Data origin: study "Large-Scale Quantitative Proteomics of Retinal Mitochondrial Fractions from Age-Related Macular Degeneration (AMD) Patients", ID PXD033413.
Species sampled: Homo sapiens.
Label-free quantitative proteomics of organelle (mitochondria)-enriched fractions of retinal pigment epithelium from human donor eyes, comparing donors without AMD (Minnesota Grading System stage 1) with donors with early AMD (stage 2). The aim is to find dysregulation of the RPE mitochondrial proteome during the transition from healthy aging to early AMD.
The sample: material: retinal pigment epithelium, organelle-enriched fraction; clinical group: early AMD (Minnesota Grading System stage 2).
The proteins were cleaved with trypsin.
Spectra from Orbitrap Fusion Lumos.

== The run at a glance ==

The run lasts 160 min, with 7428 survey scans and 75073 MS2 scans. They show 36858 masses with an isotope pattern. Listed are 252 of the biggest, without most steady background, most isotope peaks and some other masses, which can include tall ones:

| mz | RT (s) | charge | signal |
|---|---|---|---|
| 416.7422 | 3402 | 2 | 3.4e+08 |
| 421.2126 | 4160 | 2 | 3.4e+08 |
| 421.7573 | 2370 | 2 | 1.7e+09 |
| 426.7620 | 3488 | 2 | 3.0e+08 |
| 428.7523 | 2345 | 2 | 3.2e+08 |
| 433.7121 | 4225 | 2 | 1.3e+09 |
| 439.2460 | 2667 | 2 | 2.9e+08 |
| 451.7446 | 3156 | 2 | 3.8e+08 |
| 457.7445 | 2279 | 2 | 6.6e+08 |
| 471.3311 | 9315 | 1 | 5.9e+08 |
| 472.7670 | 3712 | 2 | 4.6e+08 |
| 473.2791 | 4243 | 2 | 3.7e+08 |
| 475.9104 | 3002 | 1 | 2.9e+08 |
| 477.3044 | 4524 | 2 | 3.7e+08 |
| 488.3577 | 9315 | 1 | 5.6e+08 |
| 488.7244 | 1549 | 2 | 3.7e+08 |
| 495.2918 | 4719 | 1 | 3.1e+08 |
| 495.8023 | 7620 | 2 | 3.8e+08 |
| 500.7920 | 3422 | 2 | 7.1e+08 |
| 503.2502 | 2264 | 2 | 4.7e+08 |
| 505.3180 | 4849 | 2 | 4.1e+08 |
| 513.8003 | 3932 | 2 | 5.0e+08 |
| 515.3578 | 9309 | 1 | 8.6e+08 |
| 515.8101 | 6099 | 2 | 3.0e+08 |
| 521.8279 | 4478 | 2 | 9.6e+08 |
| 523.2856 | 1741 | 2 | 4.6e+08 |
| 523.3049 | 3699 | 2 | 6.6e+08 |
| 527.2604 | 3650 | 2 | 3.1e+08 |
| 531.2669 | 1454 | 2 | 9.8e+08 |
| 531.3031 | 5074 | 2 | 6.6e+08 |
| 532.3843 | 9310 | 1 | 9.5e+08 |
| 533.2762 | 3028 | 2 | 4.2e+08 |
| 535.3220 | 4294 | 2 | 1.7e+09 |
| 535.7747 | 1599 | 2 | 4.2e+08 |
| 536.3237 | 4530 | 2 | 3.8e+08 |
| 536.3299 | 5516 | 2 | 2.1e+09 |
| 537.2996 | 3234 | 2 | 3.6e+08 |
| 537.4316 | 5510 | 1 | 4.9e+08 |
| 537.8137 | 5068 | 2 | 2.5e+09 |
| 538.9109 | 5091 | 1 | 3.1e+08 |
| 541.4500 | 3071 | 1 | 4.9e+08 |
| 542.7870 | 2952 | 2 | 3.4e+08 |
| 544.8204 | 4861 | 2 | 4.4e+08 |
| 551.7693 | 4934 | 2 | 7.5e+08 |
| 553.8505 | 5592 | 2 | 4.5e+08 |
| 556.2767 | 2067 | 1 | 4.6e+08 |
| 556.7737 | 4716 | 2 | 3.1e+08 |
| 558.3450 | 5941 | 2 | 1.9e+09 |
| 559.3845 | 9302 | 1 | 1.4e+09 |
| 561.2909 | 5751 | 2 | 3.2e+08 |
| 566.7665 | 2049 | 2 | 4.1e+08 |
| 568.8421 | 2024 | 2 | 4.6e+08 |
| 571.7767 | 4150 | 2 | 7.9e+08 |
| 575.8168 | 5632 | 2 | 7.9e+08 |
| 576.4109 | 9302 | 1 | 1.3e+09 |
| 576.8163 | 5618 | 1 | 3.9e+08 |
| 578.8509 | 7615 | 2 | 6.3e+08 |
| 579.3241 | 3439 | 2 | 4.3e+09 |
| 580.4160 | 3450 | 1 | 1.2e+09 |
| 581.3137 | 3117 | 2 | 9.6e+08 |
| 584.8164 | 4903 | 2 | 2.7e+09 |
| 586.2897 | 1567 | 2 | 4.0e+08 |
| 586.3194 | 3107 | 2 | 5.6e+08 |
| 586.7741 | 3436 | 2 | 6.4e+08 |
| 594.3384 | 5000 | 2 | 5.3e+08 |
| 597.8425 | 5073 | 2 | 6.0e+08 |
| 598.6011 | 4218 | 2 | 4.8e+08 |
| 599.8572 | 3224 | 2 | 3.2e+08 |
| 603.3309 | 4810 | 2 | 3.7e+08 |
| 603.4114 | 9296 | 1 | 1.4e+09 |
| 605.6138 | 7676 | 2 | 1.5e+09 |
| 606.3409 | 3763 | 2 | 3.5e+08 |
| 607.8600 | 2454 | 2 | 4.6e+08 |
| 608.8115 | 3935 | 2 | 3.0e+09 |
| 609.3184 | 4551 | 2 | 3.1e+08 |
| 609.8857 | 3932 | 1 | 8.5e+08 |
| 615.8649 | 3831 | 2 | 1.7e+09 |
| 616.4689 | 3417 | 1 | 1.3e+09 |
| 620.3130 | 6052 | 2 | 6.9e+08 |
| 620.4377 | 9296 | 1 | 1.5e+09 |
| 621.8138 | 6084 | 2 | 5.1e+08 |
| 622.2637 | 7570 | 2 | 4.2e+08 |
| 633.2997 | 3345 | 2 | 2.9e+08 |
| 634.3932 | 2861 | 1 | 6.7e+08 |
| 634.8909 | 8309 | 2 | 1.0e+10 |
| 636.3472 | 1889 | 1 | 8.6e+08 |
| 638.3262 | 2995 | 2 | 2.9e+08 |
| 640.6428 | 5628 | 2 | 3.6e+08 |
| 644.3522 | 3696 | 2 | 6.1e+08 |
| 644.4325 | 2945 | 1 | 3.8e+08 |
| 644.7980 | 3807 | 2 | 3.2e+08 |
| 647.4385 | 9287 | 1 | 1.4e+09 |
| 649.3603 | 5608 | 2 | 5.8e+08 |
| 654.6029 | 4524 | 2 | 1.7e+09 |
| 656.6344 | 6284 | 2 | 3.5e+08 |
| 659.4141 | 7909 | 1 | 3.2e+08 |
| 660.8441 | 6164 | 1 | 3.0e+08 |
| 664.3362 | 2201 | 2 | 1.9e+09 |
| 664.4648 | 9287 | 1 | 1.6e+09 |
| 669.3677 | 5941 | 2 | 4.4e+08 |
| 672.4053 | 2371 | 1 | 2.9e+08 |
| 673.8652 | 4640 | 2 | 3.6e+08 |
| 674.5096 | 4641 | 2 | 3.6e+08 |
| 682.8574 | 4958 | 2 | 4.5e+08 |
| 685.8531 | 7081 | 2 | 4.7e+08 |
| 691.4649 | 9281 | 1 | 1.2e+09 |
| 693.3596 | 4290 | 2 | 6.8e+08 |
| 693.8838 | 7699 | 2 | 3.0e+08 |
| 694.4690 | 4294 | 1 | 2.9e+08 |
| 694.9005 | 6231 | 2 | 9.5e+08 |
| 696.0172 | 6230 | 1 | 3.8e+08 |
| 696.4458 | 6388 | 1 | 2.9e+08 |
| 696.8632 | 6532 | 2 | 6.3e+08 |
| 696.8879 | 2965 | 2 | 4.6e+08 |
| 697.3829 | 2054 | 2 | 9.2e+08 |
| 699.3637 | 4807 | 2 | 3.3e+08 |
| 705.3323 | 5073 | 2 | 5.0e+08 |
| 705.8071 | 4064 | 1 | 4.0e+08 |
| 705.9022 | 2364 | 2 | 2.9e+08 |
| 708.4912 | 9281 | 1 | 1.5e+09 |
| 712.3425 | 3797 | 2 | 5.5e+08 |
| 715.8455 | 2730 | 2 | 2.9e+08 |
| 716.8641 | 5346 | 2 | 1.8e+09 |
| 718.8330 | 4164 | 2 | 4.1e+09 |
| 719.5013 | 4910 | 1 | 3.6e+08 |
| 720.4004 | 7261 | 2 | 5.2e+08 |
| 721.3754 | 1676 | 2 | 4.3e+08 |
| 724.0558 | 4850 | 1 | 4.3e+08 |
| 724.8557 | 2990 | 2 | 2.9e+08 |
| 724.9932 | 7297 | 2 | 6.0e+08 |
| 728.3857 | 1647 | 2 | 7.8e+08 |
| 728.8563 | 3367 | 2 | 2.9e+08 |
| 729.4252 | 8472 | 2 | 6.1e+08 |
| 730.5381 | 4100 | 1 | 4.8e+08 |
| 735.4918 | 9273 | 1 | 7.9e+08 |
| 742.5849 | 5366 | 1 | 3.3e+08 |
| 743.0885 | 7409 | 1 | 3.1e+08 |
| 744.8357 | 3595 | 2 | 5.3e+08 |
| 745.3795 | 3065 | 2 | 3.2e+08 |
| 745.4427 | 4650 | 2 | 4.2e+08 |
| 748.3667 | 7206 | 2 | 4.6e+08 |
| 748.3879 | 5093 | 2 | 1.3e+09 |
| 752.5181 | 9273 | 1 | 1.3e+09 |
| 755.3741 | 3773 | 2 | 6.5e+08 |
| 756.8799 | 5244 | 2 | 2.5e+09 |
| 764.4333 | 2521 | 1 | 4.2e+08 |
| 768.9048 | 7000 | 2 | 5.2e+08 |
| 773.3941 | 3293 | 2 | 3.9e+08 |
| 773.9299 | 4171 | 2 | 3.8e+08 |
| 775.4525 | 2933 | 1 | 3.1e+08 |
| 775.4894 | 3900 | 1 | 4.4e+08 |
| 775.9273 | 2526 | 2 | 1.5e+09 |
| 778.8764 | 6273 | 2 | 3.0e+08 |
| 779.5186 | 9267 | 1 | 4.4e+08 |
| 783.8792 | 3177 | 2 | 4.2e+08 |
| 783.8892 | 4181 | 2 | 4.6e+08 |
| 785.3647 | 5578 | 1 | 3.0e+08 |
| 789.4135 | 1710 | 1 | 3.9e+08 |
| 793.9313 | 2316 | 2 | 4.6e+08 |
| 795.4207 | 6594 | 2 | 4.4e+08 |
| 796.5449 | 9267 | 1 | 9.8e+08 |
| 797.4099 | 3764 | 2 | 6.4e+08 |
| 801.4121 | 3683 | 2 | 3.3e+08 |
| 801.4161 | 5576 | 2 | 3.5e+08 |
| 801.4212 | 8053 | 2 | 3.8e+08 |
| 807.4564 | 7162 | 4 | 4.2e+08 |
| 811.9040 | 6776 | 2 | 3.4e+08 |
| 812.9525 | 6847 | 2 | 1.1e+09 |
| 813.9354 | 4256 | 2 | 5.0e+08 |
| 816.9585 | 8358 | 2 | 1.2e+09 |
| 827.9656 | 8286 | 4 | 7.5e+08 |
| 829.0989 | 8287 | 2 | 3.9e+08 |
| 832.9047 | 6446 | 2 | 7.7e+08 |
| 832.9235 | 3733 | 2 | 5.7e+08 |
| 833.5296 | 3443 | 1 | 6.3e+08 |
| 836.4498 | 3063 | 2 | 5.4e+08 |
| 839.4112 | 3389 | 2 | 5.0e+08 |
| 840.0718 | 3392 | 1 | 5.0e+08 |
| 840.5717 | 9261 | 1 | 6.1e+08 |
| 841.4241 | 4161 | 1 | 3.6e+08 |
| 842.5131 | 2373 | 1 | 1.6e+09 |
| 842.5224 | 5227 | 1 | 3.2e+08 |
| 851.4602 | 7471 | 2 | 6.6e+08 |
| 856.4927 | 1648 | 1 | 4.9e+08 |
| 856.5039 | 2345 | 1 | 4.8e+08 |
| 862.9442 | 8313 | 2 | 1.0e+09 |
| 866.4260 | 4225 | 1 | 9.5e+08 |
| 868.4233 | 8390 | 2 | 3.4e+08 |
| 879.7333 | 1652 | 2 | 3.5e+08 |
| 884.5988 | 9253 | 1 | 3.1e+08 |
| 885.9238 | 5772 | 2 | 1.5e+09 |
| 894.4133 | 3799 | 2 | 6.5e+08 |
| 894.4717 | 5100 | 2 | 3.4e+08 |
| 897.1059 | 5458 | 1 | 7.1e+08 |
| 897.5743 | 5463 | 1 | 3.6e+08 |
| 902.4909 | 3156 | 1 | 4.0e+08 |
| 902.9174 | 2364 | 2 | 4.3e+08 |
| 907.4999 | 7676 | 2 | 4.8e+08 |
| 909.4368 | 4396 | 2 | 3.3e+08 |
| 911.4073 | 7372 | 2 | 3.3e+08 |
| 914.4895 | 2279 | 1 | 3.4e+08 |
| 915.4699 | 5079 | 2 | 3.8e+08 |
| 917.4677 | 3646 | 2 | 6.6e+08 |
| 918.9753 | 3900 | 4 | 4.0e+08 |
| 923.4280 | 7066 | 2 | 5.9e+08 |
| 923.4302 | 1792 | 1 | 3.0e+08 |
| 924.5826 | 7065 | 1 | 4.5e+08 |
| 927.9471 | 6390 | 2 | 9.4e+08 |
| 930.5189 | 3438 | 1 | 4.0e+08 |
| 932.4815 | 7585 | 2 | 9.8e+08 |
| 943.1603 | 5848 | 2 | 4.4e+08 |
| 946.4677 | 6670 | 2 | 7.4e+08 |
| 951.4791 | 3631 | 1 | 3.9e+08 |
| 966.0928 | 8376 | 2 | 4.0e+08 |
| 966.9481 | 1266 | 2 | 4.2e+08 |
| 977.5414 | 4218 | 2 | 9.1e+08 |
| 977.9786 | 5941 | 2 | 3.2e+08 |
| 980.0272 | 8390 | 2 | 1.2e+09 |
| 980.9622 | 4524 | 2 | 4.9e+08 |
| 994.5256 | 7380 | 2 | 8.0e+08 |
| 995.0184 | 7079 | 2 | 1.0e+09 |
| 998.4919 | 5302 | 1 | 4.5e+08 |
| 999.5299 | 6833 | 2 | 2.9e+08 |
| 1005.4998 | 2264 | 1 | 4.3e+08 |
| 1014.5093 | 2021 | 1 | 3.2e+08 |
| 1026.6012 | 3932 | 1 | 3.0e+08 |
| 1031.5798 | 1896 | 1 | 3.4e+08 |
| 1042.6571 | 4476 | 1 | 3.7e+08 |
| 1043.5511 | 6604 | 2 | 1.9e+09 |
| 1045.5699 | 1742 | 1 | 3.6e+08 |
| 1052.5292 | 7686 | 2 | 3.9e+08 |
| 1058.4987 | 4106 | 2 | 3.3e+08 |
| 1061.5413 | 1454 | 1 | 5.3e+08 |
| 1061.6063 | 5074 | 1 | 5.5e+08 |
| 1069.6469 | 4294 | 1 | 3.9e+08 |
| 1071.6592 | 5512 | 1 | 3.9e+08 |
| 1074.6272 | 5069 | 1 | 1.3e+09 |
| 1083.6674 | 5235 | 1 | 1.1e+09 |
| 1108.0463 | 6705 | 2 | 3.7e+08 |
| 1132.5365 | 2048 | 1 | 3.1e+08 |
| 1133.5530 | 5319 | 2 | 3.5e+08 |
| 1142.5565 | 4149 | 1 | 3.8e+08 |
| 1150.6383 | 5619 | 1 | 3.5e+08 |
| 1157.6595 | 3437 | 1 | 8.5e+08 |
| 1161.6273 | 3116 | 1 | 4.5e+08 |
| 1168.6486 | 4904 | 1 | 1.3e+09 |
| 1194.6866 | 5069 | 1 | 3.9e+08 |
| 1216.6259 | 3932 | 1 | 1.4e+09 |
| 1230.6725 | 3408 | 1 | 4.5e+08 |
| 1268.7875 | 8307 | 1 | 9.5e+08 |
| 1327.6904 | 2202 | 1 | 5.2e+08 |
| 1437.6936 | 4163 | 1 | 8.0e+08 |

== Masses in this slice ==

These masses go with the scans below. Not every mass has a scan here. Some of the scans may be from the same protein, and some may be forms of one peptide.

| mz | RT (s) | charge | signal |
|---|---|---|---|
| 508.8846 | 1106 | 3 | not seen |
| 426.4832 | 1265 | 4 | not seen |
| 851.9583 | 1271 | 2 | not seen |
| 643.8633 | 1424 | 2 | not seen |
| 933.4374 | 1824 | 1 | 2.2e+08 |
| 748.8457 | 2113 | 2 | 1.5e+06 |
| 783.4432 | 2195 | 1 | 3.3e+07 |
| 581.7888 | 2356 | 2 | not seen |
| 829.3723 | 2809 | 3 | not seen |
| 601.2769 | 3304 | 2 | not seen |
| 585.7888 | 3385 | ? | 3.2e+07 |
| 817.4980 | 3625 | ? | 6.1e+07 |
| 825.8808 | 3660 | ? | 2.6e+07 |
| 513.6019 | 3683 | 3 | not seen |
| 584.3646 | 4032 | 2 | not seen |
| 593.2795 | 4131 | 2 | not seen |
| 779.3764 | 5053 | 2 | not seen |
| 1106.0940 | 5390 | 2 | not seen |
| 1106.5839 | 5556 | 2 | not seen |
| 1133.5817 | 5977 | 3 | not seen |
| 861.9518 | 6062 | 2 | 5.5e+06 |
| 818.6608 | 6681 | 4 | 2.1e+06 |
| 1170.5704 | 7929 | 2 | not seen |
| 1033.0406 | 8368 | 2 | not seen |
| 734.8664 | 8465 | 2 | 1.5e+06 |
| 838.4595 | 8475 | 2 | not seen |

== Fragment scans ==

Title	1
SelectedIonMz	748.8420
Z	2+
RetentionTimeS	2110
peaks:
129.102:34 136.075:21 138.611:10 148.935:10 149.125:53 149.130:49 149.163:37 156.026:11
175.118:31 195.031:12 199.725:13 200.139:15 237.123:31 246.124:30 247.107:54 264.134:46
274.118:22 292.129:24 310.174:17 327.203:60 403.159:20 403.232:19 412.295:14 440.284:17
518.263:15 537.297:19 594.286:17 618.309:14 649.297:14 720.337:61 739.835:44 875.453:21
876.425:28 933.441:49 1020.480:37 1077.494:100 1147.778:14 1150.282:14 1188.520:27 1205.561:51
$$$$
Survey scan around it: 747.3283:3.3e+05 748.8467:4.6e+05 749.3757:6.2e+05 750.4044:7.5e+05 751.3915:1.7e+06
Matched peaks: 175.12 = y1 +R; 403.23 = y3 +VE; 518.26 = y4 +D; 649.30 = y5 +M; 720.34 = y6 +A; 876.43 = y8 +GV; 933.44 = y9 +G; 1020.48 = y10 +S; 1077.49 = y11 +G; 1205.56 = y12 +Q; 292.13 = b2 +QY; 1188.52 = y12-17; 594.29 = y12-18(2+); 274.12 = b2-18; 403.16 = b3-17; 264.13 = a2; 739.84 = prec-18(2+); 136.08 = imm Y
Proposed sequence: QYQGSGGVAMDVER
Estimated confidence: confident, 99%
Other possibilities: none found
Protein: Transmembrane protein 222 (TMEM222, Q9H0R3)

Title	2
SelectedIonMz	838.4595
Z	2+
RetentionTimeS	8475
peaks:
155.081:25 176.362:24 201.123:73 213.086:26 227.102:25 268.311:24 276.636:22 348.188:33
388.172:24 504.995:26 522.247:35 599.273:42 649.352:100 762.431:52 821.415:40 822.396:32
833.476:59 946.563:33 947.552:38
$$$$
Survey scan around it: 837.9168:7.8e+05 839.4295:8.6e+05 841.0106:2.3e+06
Matched peaks: 649.35 = y5; 762.43 = y6 +L; 833.48 = y7 +A; 946.56 = y8 +L; 599.27 = b6-18; 201.12 = a2; 227.10 = PE internal
Proposed sequence: DISAETLLALPELYK
Estimated confidence: fairly confident, 90%
Other possibilities: none found
Protein: Phospholipid-transporting ATPase VB (ATP10B, O94823)

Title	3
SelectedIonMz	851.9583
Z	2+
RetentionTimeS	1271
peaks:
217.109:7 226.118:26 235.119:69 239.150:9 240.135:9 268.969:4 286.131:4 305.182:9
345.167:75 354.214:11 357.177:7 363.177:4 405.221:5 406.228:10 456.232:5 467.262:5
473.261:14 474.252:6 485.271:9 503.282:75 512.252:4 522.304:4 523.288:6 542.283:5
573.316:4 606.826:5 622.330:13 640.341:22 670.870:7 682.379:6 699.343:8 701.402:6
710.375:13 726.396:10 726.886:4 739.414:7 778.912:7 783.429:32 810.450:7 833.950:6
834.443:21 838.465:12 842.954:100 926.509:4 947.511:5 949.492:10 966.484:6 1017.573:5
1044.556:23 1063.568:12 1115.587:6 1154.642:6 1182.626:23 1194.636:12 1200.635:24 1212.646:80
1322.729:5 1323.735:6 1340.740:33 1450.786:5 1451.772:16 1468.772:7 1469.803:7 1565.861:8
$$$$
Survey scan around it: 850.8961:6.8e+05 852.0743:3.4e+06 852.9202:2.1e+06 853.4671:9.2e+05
Matched peaks: 305.18 = y3 +GTK; 406.23 = y4 +T; 503.28 = y5 +P; 640.34 = y6 +H; 739.41 = y7 +V; 810.45 = y8 +A; 947.51 = y9 +H; 474.25 = y9(2+); 1044.56 = y10 +P; 1115.59 = y11 +A; 1212.65 = y12 +P; 606.83 = y12(2+); 1340.74 = y13 +K; 670.87 = y13(2+); 1565.86 = y15 +PQ; 783.43 = y15(2+); 235.12 = b2 +HP; 363.18 = b3 +Q; 1063.57 = b10; 1200.64 = b11 +H; 778.91 = b15(2+); 485.27 = y5-18; 622.33 = y6-18; 1194.64 = y12-18; 1322.73 = y13-18; 1450.79 = y14-18; 1451.77 = y14-17; 726.40 = y14-17(2+); 217.11 = b2-18; 345.17 = b3-18; 473.26 = b4-18; 523.29 = b10-18(2+); 1182.63 = b11-18; 842.95 = prec-18(2+); 226.12 = PQ internal; 354.21 = PQK internal; 357.18 = PTGT internal; 405.22 = PHAV internal; 522.30 = PQKPA internal; 542.28 = PHAVH internal; 573.32 = PAPHAV internal; 1323.74 = y13-18 13C
Proposed sequence: HPQKPAPHAVHPTGTK
Estimated confidence: confident, 99%
Other possibilities: none found
Protein: Solute carrier family 66 member 2 (SLC66A2, Q8N2U9)

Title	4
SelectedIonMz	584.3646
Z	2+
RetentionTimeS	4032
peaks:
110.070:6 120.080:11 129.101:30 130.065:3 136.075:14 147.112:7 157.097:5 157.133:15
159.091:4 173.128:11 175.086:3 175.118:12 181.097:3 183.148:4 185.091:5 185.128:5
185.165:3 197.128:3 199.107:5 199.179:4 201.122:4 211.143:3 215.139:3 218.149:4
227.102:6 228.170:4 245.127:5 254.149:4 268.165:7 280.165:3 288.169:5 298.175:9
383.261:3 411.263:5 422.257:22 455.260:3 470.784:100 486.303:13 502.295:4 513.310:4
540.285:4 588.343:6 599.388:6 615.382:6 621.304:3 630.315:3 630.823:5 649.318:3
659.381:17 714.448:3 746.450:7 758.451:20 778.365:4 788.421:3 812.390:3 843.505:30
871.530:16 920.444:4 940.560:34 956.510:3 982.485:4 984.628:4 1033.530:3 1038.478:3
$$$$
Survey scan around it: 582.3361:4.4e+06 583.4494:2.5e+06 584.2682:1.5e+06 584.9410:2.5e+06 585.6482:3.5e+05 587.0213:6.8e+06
Matched peaks: 175.12 = y1 +R; 486.30 = y4 +PTI; 599.39 = y5 +I; 746.45 = y6 +F; 843.51 = y7 +P; 422.26 = y7(2+); 940.56 = y8 +P; 470.78 = y8(2+); 228.17 = b2 +VK; 211.14 = b2-17; 181.10 = PT-18 internal; 197.13 = TI-18 internal; 199.11 = PT internal; 215.14 = TI internal; 245.13 = PF internal; 120.08 = imm F
Proposed sequence: VKPPFIPTIR
Estimated confidence: confident, 99%
Other possibilities: none found
Protein: Serine/threonine-protein kinase N2 (PKN2, Q16513)
Likely interfering peptide: SPILVATAVAAR, 2+, precursor 584.85. Ions: 185.09 = b2; 298.18 = b3; 588.34 = y6; 659.38 = y7; 758.45 = y8; 871.53 = y9

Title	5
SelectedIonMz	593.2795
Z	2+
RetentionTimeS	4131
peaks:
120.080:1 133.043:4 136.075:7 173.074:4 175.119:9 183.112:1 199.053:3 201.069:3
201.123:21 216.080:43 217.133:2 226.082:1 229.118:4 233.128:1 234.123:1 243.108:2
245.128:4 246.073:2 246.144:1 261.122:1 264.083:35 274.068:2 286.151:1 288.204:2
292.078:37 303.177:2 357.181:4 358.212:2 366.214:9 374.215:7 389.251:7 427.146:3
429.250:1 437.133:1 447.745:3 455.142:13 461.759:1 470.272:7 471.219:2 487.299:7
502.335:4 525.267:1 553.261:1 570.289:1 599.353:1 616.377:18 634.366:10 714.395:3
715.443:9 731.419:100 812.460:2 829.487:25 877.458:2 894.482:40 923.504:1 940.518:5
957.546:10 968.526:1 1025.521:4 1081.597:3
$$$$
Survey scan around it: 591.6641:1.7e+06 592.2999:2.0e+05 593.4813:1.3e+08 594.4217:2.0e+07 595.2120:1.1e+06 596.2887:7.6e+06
Matched peaks: 175.12 = y1 +R; 303.18 = y2 +Q; 374.22 = y3 +A; 487.30 = y4 +I; 634.37 = y5 +F; 731.42 = y6 +P; 366.21 = y6(2+); 894.48 = y7 +Y; 447.75 = y7(2+); 1025.52 = y8 +M; 292.08 = b2 +C(cam)M; 455.14 = b3 +Y; 286.15 = y2-17; 470.27 = y4-17; 714.40 = y6-17; 877.46 = y7-17; 274.07 = b2-18; 437.13 = b3-18; 133.04 = a1; 264.08 = a2; 427.15 = a3; 217.13 = PF-28 internal; 233.13 = YP-28 internal; 245.13 = PF internal; 261.12 = YP internal; 358.21 = PFI internal; 429.25 = PFIA internal; 120.08 = imm F; 136.08 = imm Y
Proposed sequence: C(cam)MYPFIAQR
Estimated confidence: confident, 99%
Other possibilities: none found
Protein: Retinol dehydrogenase 10 (RDH10, Q8IZV5)
Likely interfering peptide: DLQNVNITLR, 2+, precursor 593.33. Ions: 229.12 = b2; 288.20 = y2; 389.25 = y3; 471.22 = b4; 502.34 = y4; 570.29 = b5; 616.38 = y5; 715.44 = y6; 829.49 = y7; 957.55 = y8

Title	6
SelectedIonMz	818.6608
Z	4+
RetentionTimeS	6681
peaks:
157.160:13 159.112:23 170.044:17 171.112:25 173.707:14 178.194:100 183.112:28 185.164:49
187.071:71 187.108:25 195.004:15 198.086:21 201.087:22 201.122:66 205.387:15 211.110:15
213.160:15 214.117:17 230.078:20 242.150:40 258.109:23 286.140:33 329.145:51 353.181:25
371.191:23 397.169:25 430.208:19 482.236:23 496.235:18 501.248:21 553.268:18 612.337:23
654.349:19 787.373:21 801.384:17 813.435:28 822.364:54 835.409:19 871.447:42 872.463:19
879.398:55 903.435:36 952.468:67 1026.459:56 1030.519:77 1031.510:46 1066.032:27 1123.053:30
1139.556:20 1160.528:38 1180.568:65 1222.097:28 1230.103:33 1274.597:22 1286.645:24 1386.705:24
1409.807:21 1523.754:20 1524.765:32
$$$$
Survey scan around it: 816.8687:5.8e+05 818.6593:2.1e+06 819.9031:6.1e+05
Matched peaks: 871.45 = y7; 1160.53 = y9 +EC(cam); 1386.71 = y11 +LL; 1523.75 = y12 +H; 952.47 = y16(2+); 1030.52 = y18(2+) +GV; 1066.03 = y19(2+) +A; 1123.05 = y20(2+) +N; 1180.57 = y21(2+) +N(deam); 787.37 = y21(3+); 1230.10 = y22(2+) +V; 1286.65 = y23(2+) +L; 286.14 = b3 +EVG; 813.44 = b8; 211.11 = b2-18; 397.17 = b4-18; 496.24 = b5-18; 201.12 = a2; 329.15 = VN(deam)N internal; 1524.77 = y12 13C
Proposed sequence: EVGEVSVLVN(deam)NAGVVSGHHLLEC(cam)PDELIER
Estimated confidence: leaning, 80%
Other possibilities: EVGEVSVLVNN(deam)AGVVSGHHLLEC(cam)PDELIER - doubtful, 10%
Protein: Retinol dehydrogenase 10 (RDH10, Q8IZV5)

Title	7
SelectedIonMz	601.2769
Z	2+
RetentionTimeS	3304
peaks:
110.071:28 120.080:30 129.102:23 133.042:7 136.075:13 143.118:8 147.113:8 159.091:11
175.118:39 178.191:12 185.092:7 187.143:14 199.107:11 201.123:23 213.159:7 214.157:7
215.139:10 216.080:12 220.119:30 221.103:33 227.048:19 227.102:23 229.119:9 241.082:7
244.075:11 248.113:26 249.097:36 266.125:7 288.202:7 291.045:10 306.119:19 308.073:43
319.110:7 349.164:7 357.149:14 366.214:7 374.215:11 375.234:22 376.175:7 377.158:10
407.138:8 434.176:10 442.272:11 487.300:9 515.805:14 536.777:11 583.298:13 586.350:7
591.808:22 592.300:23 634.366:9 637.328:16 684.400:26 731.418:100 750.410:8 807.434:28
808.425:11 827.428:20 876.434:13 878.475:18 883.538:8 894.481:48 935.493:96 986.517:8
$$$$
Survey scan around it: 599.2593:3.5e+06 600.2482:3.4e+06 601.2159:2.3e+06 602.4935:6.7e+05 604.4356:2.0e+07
Compared with scan 5, this peptide measures about 15.99 Da heavier. Recurring here: that scan's y1, y3, y4, y5, y6, y6(2+) and y7. Shifted by that mass: that scan's b2 to 308.07.
Matched peaks: 175.12 = y1 +R; 374.22 = y3 +AQ; 487.30 = y4 +I; 634.37 = y5 +F; 731.42 = y6 +P; 366.21 = y6(2+); 894.48 = y7 +Y; 308.07 = b2 +C(cam)M(ox); 244.08 = b2-64; 407.14 = b3-64; 133.04 = a1; 120.08 = imm F; 136.08 = imm Y
Proposed sequence: C(cam)M(ox)YPFIAQR
Estimated confidence: confident, 99%
Other possibilities: none found
Protein: Retinol dehydrogenase 10 (RDH10, Q8IZV5)

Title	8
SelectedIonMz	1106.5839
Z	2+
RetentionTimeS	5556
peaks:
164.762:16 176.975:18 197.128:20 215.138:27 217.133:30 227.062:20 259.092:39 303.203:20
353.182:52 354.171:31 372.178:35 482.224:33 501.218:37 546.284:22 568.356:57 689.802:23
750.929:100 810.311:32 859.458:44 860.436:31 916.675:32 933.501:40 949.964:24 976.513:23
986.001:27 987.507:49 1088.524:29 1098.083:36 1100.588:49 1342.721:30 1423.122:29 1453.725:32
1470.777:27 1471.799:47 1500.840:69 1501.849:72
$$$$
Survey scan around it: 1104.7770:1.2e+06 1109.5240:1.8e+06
Matched peaks: 303.20 = y3 +GVK; 546.28 = y5 +QN(deam); 859.46 = y8 +AEI; 987.51 = y9 +Q; 1100.59 = y10 +I; 1342.72 = y12 +EL; 1470.78 = y13 +Q; 372.18 = b3 +EIE; 501.22 = b4 +E; 976.51 = y17-18(2+); 215.14 = a2; 1098.08 = prec-17(2+)
Proposed sequence: EIEELKQELIQAEIQN(deam)GVK
Estimated confidence: fairly confident, 95%
Other possibilities: none found
Protein: Aminoacyl tRNA synthase complex-interacting multifunctional protein 1 (AIMP1, Q12904)

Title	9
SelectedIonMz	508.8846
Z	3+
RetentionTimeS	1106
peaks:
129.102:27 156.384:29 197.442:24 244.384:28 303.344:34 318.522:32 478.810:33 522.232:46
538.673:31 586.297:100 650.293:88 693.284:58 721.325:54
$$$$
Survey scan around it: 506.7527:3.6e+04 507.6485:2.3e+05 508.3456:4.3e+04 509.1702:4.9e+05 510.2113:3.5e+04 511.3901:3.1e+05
Matched peaks: 522.23 = y4; 650.29 = y6 +GA; 721.33 = y7 +A; 586.30 = y6-64
Proposed sequence: KEEEC(cam)QAGAAEM(ox)R
Estimated confidence: fairly confident, 90%
Other possibilities: none found
Protein: CDK5 regulatory subunit-associated protein 3 (CDK5RAP3, Q96JB5)

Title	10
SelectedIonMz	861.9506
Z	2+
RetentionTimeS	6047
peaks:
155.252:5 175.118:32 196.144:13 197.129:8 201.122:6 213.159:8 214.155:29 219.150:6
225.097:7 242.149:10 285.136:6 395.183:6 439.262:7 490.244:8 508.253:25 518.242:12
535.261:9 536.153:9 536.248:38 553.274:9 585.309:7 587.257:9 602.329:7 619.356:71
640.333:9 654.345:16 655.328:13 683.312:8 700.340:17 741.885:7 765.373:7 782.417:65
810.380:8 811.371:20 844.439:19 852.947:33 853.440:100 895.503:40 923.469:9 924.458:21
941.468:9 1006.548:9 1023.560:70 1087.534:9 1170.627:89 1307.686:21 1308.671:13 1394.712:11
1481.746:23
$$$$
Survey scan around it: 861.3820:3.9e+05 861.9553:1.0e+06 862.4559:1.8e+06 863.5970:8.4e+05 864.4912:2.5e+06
Matched peaks: 175.12 = y1 +R; 619.36 = y5; 782.42 = y6 +Y; 895.50 = y7 +I; 1023.56 = y8 +Q; 1170.63 = y9 +F; 1307.69 = y10 +H; 654.35 = y10(2+); 1394.71 = y11 +S; 1481.75 = y12 +S; 242.15 = b2 +QL; 553.27 = b5 +SSH; 700.34 = b6 +F; 602.33 = y5-17; 535.26 = b5-18; 536.25 = b5-17; 683.31 = b6-17; 810.38 = b7-18; 811.37 = b7-17; 923.47 = b8-18; 924.46 = b8-17; 214.16 = a2; 852.95 = prec-18(2+); 853.44 = prec-17(2+); 201.12 = LS internal; 225.10 = SH internal; 285.14 = HF internal
Proposed sequence: QLSSHFQIYPFSLR
Estimated confidence: confident, 99%
Other possibilities: none found
Protein: Ethanolaminephosphotransferase 1 (SELENOI, Q9C0D9)

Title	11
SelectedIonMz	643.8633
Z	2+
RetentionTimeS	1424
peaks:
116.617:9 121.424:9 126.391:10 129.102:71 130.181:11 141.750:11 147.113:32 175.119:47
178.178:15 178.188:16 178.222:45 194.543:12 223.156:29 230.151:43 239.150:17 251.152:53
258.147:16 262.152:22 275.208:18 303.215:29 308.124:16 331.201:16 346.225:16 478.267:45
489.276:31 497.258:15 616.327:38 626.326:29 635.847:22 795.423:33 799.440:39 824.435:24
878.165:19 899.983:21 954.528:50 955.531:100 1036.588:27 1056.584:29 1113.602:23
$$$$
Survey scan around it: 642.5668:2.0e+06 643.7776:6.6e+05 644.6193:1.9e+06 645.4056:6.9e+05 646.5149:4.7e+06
Matched peaks: 147.11 = y1 +K; 275.21 = y2 +K; 616.33 = y5 +PED; 824.44 = y7 +HA; 1036.59 = y9 +LV; 251.15 = b2 +HL; 129.10 = y1-18; 346.23 = b3-18; 223.16 = a2
Proposed sequence: HLLVHAPEDKK
Estimated confidence: fairly confident, 85%
Other possibilities: other - doubtful, 15%
Protein: ATP-citrate synthase (ACLY, P53396)

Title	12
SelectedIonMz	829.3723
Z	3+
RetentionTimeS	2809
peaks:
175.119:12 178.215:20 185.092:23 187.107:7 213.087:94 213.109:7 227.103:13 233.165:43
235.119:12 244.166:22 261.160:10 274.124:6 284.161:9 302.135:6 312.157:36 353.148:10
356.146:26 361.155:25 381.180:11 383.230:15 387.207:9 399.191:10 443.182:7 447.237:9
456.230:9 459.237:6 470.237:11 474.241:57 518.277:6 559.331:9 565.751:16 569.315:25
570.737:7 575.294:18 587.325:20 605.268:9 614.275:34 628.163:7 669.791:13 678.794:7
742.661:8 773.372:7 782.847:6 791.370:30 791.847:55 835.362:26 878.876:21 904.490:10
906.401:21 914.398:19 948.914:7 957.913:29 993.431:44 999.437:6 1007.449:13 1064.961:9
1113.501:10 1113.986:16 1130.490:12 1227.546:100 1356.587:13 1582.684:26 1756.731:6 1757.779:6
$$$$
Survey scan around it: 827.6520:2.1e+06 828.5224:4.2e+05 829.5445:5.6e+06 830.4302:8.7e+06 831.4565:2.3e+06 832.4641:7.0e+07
Matched peaks: 175.12 = y1 +R; 447.24 = y5; 518.28 = y6 +A; 575.29 = y7 +G; 791.37 = y9 +SE; 906.40 = y10 +D; 993.43 = y11 +S; 1130.49 = y12 +H; 565.75 = y12(2+); 1227.55 = y13 +P; 614.28 = y13(2+); 1356.59 = y14 +E; 678.79 = y14(2+); 1582.68 = y16 +PE; 791.85 = y16(2+); 835.36 = y17(2+) +S; 878.88 = y18(2+) +S; 914.40 = y19(2+) +A; 957.91 = y20(2+) +S; 1007.45 = y21(2+) +V; 1064.96 = y22(2+) +D; 742.66 = y23(3+) +P; 261.16 = b2 +FL; 605.27 = y13-18(2+); 669.79 = y14-18(2+); 782.85 = y16-18(2+); 948.91 = y20-18(2+); 233.17 = a2; 185.09 = SP internal; 187.11 = VS internal; 213.09 = PD internal; 227.10 = PE internal; 235.12 = PH internal; 302.14 = DVS internal; 312.16 = PDV internal; 356.15 = PEE internal; 399.19 = PDVS internal; 443.18 = SPEE internal
Proposed sequence: FLPDVSASSPEEPHSDSEGAGSGAR
Estimated confidence: confident, 99%
Other possibilities: none found
Protein: Reticulophagy regulator 2 (RETREG2, Q8NC44)

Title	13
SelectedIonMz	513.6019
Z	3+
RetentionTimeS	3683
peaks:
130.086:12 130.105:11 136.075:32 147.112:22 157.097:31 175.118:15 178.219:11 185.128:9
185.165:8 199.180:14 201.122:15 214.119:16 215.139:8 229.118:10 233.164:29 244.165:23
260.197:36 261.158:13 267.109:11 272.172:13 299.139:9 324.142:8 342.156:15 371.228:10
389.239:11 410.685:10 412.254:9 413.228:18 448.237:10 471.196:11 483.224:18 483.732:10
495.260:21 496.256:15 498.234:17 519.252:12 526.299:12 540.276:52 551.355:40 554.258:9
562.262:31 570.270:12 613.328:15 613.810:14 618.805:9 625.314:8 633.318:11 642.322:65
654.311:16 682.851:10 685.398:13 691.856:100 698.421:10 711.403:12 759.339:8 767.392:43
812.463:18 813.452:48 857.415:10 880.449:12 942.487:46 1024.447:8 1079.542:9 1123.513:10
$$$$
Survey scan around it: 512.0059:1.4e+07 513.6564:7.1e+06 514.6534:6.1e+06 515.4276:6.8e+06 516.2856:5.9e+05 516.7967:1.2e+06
Matched peaks: 147.11 = y1 +K; 260.20 = y2 +L; 389.24 = y3 +E; 526.30 = y4 +H; 613.33 = y5 +S; 813.45 = y7 +SL; 942.49 = y8 +E; 1079.54 = y9 +H; 540.28 = y9(2+); 613.81 = y10(2+) +F; 642.32 = y11(2+) +G; 691.86 = y12(2+) +V; 157.10 = b2 +GV; 130.09 = y1-17; 371.23 = y3-18; 633.32 = y11-18(2+); 682.85 = y12-18(2+); 201.12 = SL internal; 267.11 = HE internal; 342.16 = GFH internal; 471.20 = GFHE internal
Proposed sequence: GVVGFHESLSHELK
Estimated confidence: confident, 99%
Other possibilities: none found
Protein: Retinol dehydrogenase 10 (RDH10, Q8IZV5)

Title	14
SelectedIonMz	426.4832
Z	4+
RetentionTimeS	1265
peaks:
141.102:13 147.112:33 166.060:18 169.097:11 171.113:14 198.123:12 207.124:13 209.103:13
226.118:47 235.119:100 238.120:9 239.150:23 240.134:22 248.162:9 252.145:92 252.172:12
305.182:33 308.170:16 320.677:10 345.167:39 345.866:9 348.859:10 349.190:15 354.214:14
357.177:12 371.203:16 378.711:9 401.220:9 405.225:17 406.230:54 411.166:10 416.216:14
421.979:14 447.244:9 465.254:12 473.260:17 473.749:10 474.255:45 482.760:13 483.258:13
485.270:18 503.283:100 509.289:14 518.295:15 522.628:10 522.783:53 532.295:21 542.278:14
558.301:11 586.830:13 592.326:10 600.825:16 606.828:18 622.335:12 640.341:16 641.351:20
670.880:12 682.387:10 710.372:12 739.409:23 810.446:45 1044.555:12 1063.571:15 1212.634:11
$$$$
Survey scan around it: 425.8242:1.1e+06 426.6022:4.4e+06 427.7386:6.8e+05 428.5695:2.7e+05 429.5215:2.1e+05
Same neutral mass as scan 3, at another charge and at about the same time. The peaks in common include that scan's y6, y7, y8, y9(2+), y10, y12, y12(2+) and y13(2+).
Matched peaks: 147.11 = y1 +K; 248.16 = y2 +T; 305.18 = y3 +G; 406.23 = y4 +T; 503.28 = y5 +P; 252.15 = y5(2+); 640.34 = y6 +H; 320.68 = y6(2+); 739.41 = y7 +V; 810.45 = y8 +A; 474.26 = y9(2+) +H; 1044.56 = y10 +P; 522.78 = y10(2+); 348.86 = y10(3+); 558.30 = y11(2+) +A; 1212.63 = y12 +P; 606.83 = y12(2+); 670.88 = y13(2+) +K; 522.63 = y15(3+) +PQ; 235.12 = b2 +HP; 378.71 = b7(2+); 447.24 = b8(2+) +H; 482.76 = b9(2+) +A; 1063.57 = b10 +V; 532.30 = b10(2+); 600.83 = b11(2+) +H; 485.27 = y5-18; 622.34 = y6-18; 465.25 = y9-18(2+); 345.17 = b3-18; 473.26 = b4-18; 641.35 = b6-18; 473.75 = b9-18(2+); 207.12 = a2; 421.98 = prec-18(4+); 141.10 = PA-28 internal; 169.10 = PA internal; 171.11 = AV internal; 198.12 = PQ-28 internal; 209.10 = HA internal; 226.12 = PQ internal; 308.17 = HAV internal; 354.21 = PQK internal; 357.18 = PTGT internal; 405.23 = PHAV internal; 483.26 = b9(2+) 13C
Proposed sequence: HPQKPAPHAVHPTGTK
Estimated confidence: confident, 99%
Other possibilities: none found
Protein: Solute carrier family 66 member 2 (SLC66A2, Q8N2U9)

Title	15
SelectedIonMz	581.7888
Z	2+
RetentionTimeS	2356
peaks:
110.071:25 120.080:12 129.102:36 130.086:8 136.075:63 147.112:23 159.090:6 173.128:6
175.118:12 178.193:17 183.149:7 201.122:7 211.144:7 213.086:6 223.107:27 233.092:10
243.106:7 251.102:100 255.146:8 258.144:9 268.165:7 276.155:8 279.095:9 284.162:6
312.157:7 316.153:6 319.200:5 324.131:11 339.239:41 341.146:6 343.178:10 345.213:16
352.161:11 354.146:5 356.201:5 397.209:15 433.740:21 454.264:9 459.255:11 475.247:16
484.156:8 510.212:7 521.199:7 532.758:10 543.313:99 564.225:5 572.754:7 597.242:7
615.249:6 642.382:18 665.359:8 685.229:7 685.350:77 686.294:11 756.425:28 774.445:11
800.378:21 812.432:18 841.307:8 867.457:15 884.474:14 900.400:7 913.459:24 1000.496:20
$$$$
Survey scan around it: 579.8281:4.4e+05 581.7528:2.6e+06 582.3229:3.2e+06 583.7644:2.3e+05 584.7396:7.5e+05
Matched peaks: 147.11 = y1 +K; 276.16 = y2 +E; 543.31 = y5 +PGI; 642.38 = y6 +V; 756.43 = y7 +N; 884.47 = y8 +Q; 279.10 = b2 +DY; 521.20 = b4 +QN; 129.10 = y1-18; 130.09 = y1-17; 258.14 = y2-18; 867.46 = y8-17; 433.74 = y8-18(2+); 251.10 = a2; 268.17 = PGI internal; 397.21 = PGIE internal; 136.08 = imm Y
Proposed sequence: DYQNVPGIEK
Estimated confidence: confident, 99%
Other possibilities: none found
Protein: Small ribosomal subunit protein uS15m (MRPS15, P82914)

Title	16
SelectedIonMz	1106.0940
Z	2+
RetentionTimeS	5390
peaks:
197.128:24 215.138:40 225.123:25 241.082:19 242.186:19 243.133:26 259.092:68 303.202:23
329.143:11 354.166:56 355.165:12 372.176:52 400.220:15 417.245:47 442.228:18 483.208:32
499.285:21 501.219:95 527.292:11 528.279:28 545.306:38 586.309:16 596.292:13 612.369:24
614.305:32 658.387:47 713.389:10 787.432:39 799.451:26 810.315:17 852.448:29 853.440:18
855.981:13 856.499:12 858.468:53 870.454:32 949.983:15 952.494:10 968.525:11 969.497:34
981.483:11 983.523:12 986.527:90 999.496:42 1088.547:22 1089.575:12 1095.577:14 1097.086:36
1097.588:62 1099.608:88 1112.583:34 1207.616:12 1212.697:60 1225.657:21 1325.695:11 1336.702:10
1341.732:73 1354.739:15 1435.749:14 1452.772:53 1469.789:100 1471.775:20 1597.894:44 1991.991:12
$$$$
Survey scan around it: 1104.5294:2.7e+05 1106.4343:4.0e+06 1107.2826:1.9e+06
Relative to scan 8, the neutral mass is about 0.98 Da lighter. The peaks in common include that scan's b3, b4 and y3. Shifted by that mass: scan 8's y5 to 545.31, y8 to 858.47, y9 to 986.53, y10 to 1099.61, y12 to 1341.73.
Matched peaks: 303.20 = y3 +GVK; 417.25 = y4 +N; 545.31 = y5 +Q; 658.39 = y6 +I; 787.43 = y7 +E; 858.47 = y8 +A; 986.53 = y9 +Q; 1099.61 = y10 +I; 1212.70 = y11 +L; 1341.73 = y12 +E; 1469.79 = y13 +Q; 1597.89 = y14 +K; 799.45 = y14(2+); 855.98 = y15(2+) +L; 243.13 = b2 +EI; 372.18 = b3 +E; 501.22 = b4 +E; 614.31 = b5 +L; 870.45 = b7 +KQ; 999.50 = b8 +E; 1112.58 = b9 +L; 1225.66 = b10 +I; 983.52 = b17(2+); 400.22 = y4-17; 528.28 = y5-17; 968.53 = y9-18; 969.50 = y9-17; 1452.77 = y13-17; 225.12 = b2-18; 354.17 = b3-18; 483.21 = b4-18; 596.29 = b5-18; 852.45 = b7-18; 853.44 = b7-17; 981.48 = b8-18; 1336.70 = b11-17; 215.14 = a2; 586.31 = a5; 1097.09 = prec-18(2+); 1097.59 = prec-17(2+); 241.08 = EE-18 internal; 242.19 = LK internal; 259.09 = EE internal; 329.14 = QAE internal; 442.23 = IQAE internal; 499.29 = ELKQ internal
Proposed sequence: EIEELKQELIQAEIQNGVK
Estimated confidence: confident, 99%
Other possibilities: none found
Protein: Aminoacyl tRNA synthase complex-interacting multifunctional protein 1 (AIMP1, Q12904)

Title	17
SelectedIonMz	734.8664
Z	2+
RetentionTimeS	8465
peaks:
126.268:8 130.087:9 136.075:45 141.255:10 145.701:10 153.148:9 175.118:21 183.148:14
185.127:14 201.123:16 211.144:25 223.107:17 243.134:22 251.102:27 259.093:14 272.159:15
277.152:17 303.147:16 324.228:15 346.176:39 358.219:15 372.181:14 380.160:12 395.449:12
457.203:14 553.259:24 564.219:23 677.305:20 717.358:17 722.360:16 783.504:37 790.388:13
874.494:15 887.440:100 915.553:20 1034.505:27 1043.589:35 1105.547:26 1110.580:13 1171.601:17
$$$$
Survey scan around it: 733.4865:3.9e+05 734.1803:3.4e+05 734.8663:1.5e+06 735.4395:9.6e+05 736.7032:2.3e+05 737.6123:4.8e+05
Matched peaks: 303.15 = y2 +HF; 564.22 = y4 +C(cam)T; 677.31 = y5 +L; 790.39 = y6 +L; 887.44 = y7 +P; 1034.51 = y8 +F; 1105.55 = y9 +A; 251.10 = b2 +YS; 346.18 = b3-18; 223.11 = a2; 183.15 = PL-28 internal; 185.13 = IA internal; 201.12 = SI internal; 211.14 = PL internal; 272.16 = SIA internal; 324.23 = PLL internal; 722.36 = PLLC(cam)TH internal; 136.08 = imm Y
Proposed sequence: YSIAFPLLC(cam)THF
Estimated confidence: confident, 99%
Other possibilities: none found
Protein: Nck-associated protein 1 (NCKAP1, Q9Y2A7)

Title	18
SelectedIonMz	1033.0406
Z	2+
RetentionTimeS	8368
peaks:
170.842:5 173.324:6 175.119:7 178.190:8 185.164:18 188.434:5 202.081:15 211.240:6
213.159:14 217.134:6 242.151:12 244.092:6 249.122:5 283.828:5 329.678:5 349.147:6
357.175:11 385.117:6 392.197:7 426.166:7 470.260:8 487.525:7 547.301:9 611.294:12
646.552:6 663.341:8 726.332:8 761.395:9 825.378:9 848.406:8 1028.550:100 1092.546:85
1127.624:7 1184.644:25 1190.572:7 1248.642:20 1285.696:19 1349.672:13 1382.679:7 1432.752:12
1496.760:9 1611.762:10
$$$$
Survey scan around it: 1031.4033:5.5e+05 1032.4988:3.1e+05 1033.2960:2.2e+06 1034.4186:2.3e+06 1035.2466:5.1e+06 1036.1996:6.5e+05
Matched peaks: 175.12 = y1 +R; 611.29 = y5; 726.33 = y6 +D; 825.38 = y7 +V; 1092.55 = y10 +PAV; 1248.64 = y12 +GV; 1349.67 = y13 +T; 1496.76 = y14 +F; 1611.76 = y15 +D; 213.16 = b2 +VI; 547.30 = y5-64; 761.40 = y7-64; 1028.55 = y10-64; 1127.62 = y11-64; 1184.64 = y12-64; 1432.75 = y14-64; 185.16 = a2; 357.18 = LQD internal; 470.26 = ILQD internal
Proposed sequence: VILQDFTGVPAVVDFAAM(ox)R
Estimated confidence: confident, 99%
Other possibilities: none found
Protein: Cytoplasmic aconitate hydratase (ACO1, P21399)

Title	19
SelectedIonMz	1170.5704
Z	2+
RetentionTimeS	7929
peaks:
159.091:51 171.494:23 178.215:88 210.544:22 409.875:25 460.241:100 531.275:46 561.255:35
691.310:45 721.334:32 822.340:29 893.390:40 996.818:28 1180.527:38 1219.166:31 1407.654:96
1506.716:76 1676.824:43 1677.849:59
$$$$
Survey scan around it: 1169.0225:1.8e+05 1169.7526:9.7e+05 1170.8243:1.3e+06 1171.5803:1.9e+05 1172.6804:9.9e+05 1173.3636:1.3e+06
Matched peaks: 460.24 = y4; 531.28 = y5 +A; 691.31 = y6 +C(cam); 822.34 = y7 +M; 893.39 = y8 +A; 1180.53 = y11 +STV; 1407.65 = y14 +GGL; 1506.72 = y15 +V; 1676.82 = y17 +GI; 721.33 = b7; 159.09 = imm W
Proposed sequence: AAWYTAGIVGGLSTVAMC(cam)APSEK
Estimated confidence: fairly confident, 90%
Other possibilities: none found
Protein: Growth hormone-inducible transmembrane protein (GHITM, Q9H3K2)

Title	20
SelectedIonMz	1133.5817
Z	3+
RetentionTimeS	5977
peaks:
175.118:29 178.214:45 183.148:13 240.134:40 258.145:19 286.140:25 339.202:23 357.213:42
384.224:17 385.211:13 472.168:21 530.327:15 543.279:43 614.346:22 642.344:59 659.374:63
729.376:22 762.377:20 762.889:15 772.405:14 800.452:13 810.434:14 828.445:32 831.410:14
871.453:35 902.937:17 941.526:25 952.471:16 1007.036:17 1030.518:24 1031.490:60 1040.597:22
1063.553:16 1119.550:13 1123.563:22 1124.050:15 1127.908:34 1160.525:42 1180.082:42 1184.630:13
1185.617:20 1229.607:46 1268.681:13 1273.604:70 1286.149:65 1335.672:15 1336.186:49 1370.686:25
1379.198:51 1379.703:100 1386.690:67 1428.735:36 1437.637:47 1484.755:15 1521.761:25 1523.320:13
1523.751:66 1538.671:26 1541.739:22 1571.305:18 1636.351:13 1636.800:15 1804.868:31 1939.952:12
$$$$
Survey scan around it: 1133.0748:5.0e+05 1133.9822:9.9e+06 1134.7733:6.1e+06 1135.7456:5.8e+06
Matched peaks: 175.12 = y1 +R; 530.33 = y4 +LIE; 659.37 = y5 +E; 871.45 = y7 +PD; 1031.49 = y8 +C(cam); 1160.53 = y9 +E; 1273.60 = y10 +L; 1386.69 = y11 +L; 1523.75 = y12 +H; 762.38 = y12(2+); 1804.87 = y15 +SGH; 902.94 = y15(2+); 952.47 = y16(2+) +V; 1030.52 = y18(2+) +GV; 1180.08 = y21(2+) +NNA; 1229.61 = y22(2+) +V; 1286.15 = y23(2+) +L; 1335.67 = y24(2+) +V; 1379.20 = y25(2+) +S; 1428.74 = y26(2+) +V; 1521.76 = y28(2+) +GE; 1571.31 = y29(2+) +V; 258.15 = b2 +KE; 357.21 = b3 +V; 543.28 = b5 +GE; 642.34 = b6 +V; 729.38 = b7 +S; 828.45 = b8 +V; 941.53 = b9 +L; 1040.60 = b10 +V; 1268.68 = b12 +NN; 1007.04 = b20(2+); 1184.63 = b23(2+) +LLE; 1370.69 = b26(2+) +C(cam)PD; 1484.76 = y27-17(2+); 240.13 = b2-18; 339.20 = b3-18; 810.43 = b8-18; 1379.70 = b14-17; 614.35 = a6; 800.45 = a8; 1127.91 = prec-17(3+); 286.14 = EVG internal
Proposed sequence: KEVGEVSVLVNNAGVVSGHHLLEC(cam)PDELIER
Estimated confidence: confident, 99%
Other possibilities: none found
Protein: Retinol dehydrogenase 10 (RDH10, Q8IZV5)

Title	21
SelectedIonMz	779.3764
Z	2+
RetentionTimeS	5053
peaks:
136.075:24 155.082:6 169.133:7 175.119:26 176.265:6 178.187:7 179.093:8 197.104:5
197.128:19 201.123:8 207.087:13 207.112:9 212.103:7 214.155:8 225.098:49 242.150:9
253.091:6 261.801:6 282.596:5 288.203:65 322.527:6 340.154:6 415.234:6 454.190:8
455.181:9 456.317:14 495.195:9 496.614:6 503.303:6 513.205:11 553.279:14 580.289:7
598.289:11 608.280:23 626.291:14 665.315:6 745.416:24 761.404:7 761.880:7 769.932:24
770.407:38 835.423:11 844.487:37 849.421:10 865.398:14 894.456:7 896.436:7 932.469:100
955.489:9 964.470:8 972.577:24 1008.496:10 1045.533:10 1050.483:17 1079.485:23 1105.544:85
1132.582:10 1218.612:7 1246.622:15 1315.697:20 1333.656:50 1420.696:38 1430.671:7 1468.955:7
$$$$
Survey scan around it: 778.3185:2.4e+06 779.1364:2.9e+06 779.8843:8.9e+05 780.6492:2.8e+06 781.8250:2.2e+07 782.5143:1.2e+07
Matched peaks: 175.12 = y1 +R; 288.20 = y2 +L; 665.32 = y5 +MMD; 835.42 = y7 +GL; 932.47 = y8 +P; 1045.53 = y9 +L; 1132.58 = y10 +S; 1246.62 = y11 +N; 1333.66 = y12 +S; 1420.70 = y13 +S; 225.10 = b2 +HS; 513.21 = b5 +SNS; 626.29 = b6 +L; 207.09 = b2-18; 495.20 = b5-18; 608.28 = b6-18; 197.10 = a2; 155.08 = PG internal; 201.12 = SL internal
Proposed sequence: HSSNSLPGLMMDLR
Estimated confidence: confident, 99%
Other possibilities: none found
Protein: Vacuolar protein sorting-associated protein 45 (VPS45, Q9NRW7)

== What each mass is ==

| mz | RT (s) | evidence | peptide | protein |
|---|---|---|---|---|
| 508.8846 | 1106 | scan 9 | KEEEC(cam)QAGAAEM(ox)R | CDK5RAP3 |
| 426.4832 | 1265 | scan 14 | HPQKPAPHAVHPTGTK | SLC66A2 |
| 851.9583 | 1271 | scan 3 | HPQKPAPHAVHPTGTK | SLC66A2 |
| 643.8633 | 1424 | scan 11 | HLLVHAPEDKK | ACLY |
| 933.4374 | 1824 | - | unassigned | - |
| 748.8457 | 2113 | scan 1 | QYQGSGGVAMDVER | TMEM222 |
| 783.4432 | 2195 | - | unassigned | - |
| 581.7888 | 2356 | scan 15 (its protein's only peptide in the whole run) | DYQNVPGIEK | MRPS15 (rests on one peptide) |
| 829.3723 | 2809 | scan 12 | FLPDVSASSPEEPHSDSEGAGSGAR | RETREG2 |
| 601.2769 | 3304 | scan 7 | C(cam)M(ox)YPFIAQR | RDH10 |
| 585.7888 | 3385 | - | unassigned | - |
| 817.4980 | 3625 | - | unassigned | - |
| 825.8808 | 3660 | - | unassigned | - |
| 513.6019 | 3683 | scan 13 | GVVGFHESLSHELK | RDH10 |
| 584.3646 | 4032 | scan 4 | VKPPFIPTIR | PKN2 |
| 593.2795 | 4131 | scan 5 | C(cam)MYPFIAQR | RDH10 |
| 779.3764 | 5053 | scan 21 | HSSNSLPGLMMDLR | VPS45 |
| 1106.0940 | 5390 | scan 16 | EIEELKQELIQAEIQNGVK | AIMP1 |
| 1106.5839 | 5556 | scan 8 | EIEELKQELIQAEIQN(deam)GVK | AIMP1 |
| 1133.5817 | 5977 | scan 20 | KEVGEVSVLVNNAGVVSGHHLLEC(cam)PDELIER | RDH10 |
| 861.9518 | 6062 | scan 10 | QLSSHFQIYPFSLR | SELENOI |
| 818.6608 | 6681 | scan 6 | EVGEVSVLVN(deam)NAGVVSGHHLLEC(cam)PDELIER (site uncertain) | RDH10 |
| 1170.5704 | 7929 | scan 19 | AAWYTAGIVGGLSTVAMC(cam)APSEK | GHITM |
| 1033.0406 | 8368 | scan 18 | VILQDFTGVPAVVDFAAM(ox)R | ACO1 |
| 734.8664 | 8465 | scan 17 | YSIAFPLLC(cam)THF | NCKAP1 |
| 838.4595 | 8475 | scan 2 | DISAETLLALPELYK | ATP10B |

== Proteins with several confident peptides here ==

- Scans 5, 6, 7, 13 and 20: 4 peptides of Retinol dehydrogenase 10 (RDH10, Q8IZV5). These scans cover residues 134-164, 216-229 and 320-328 of its 341 residues.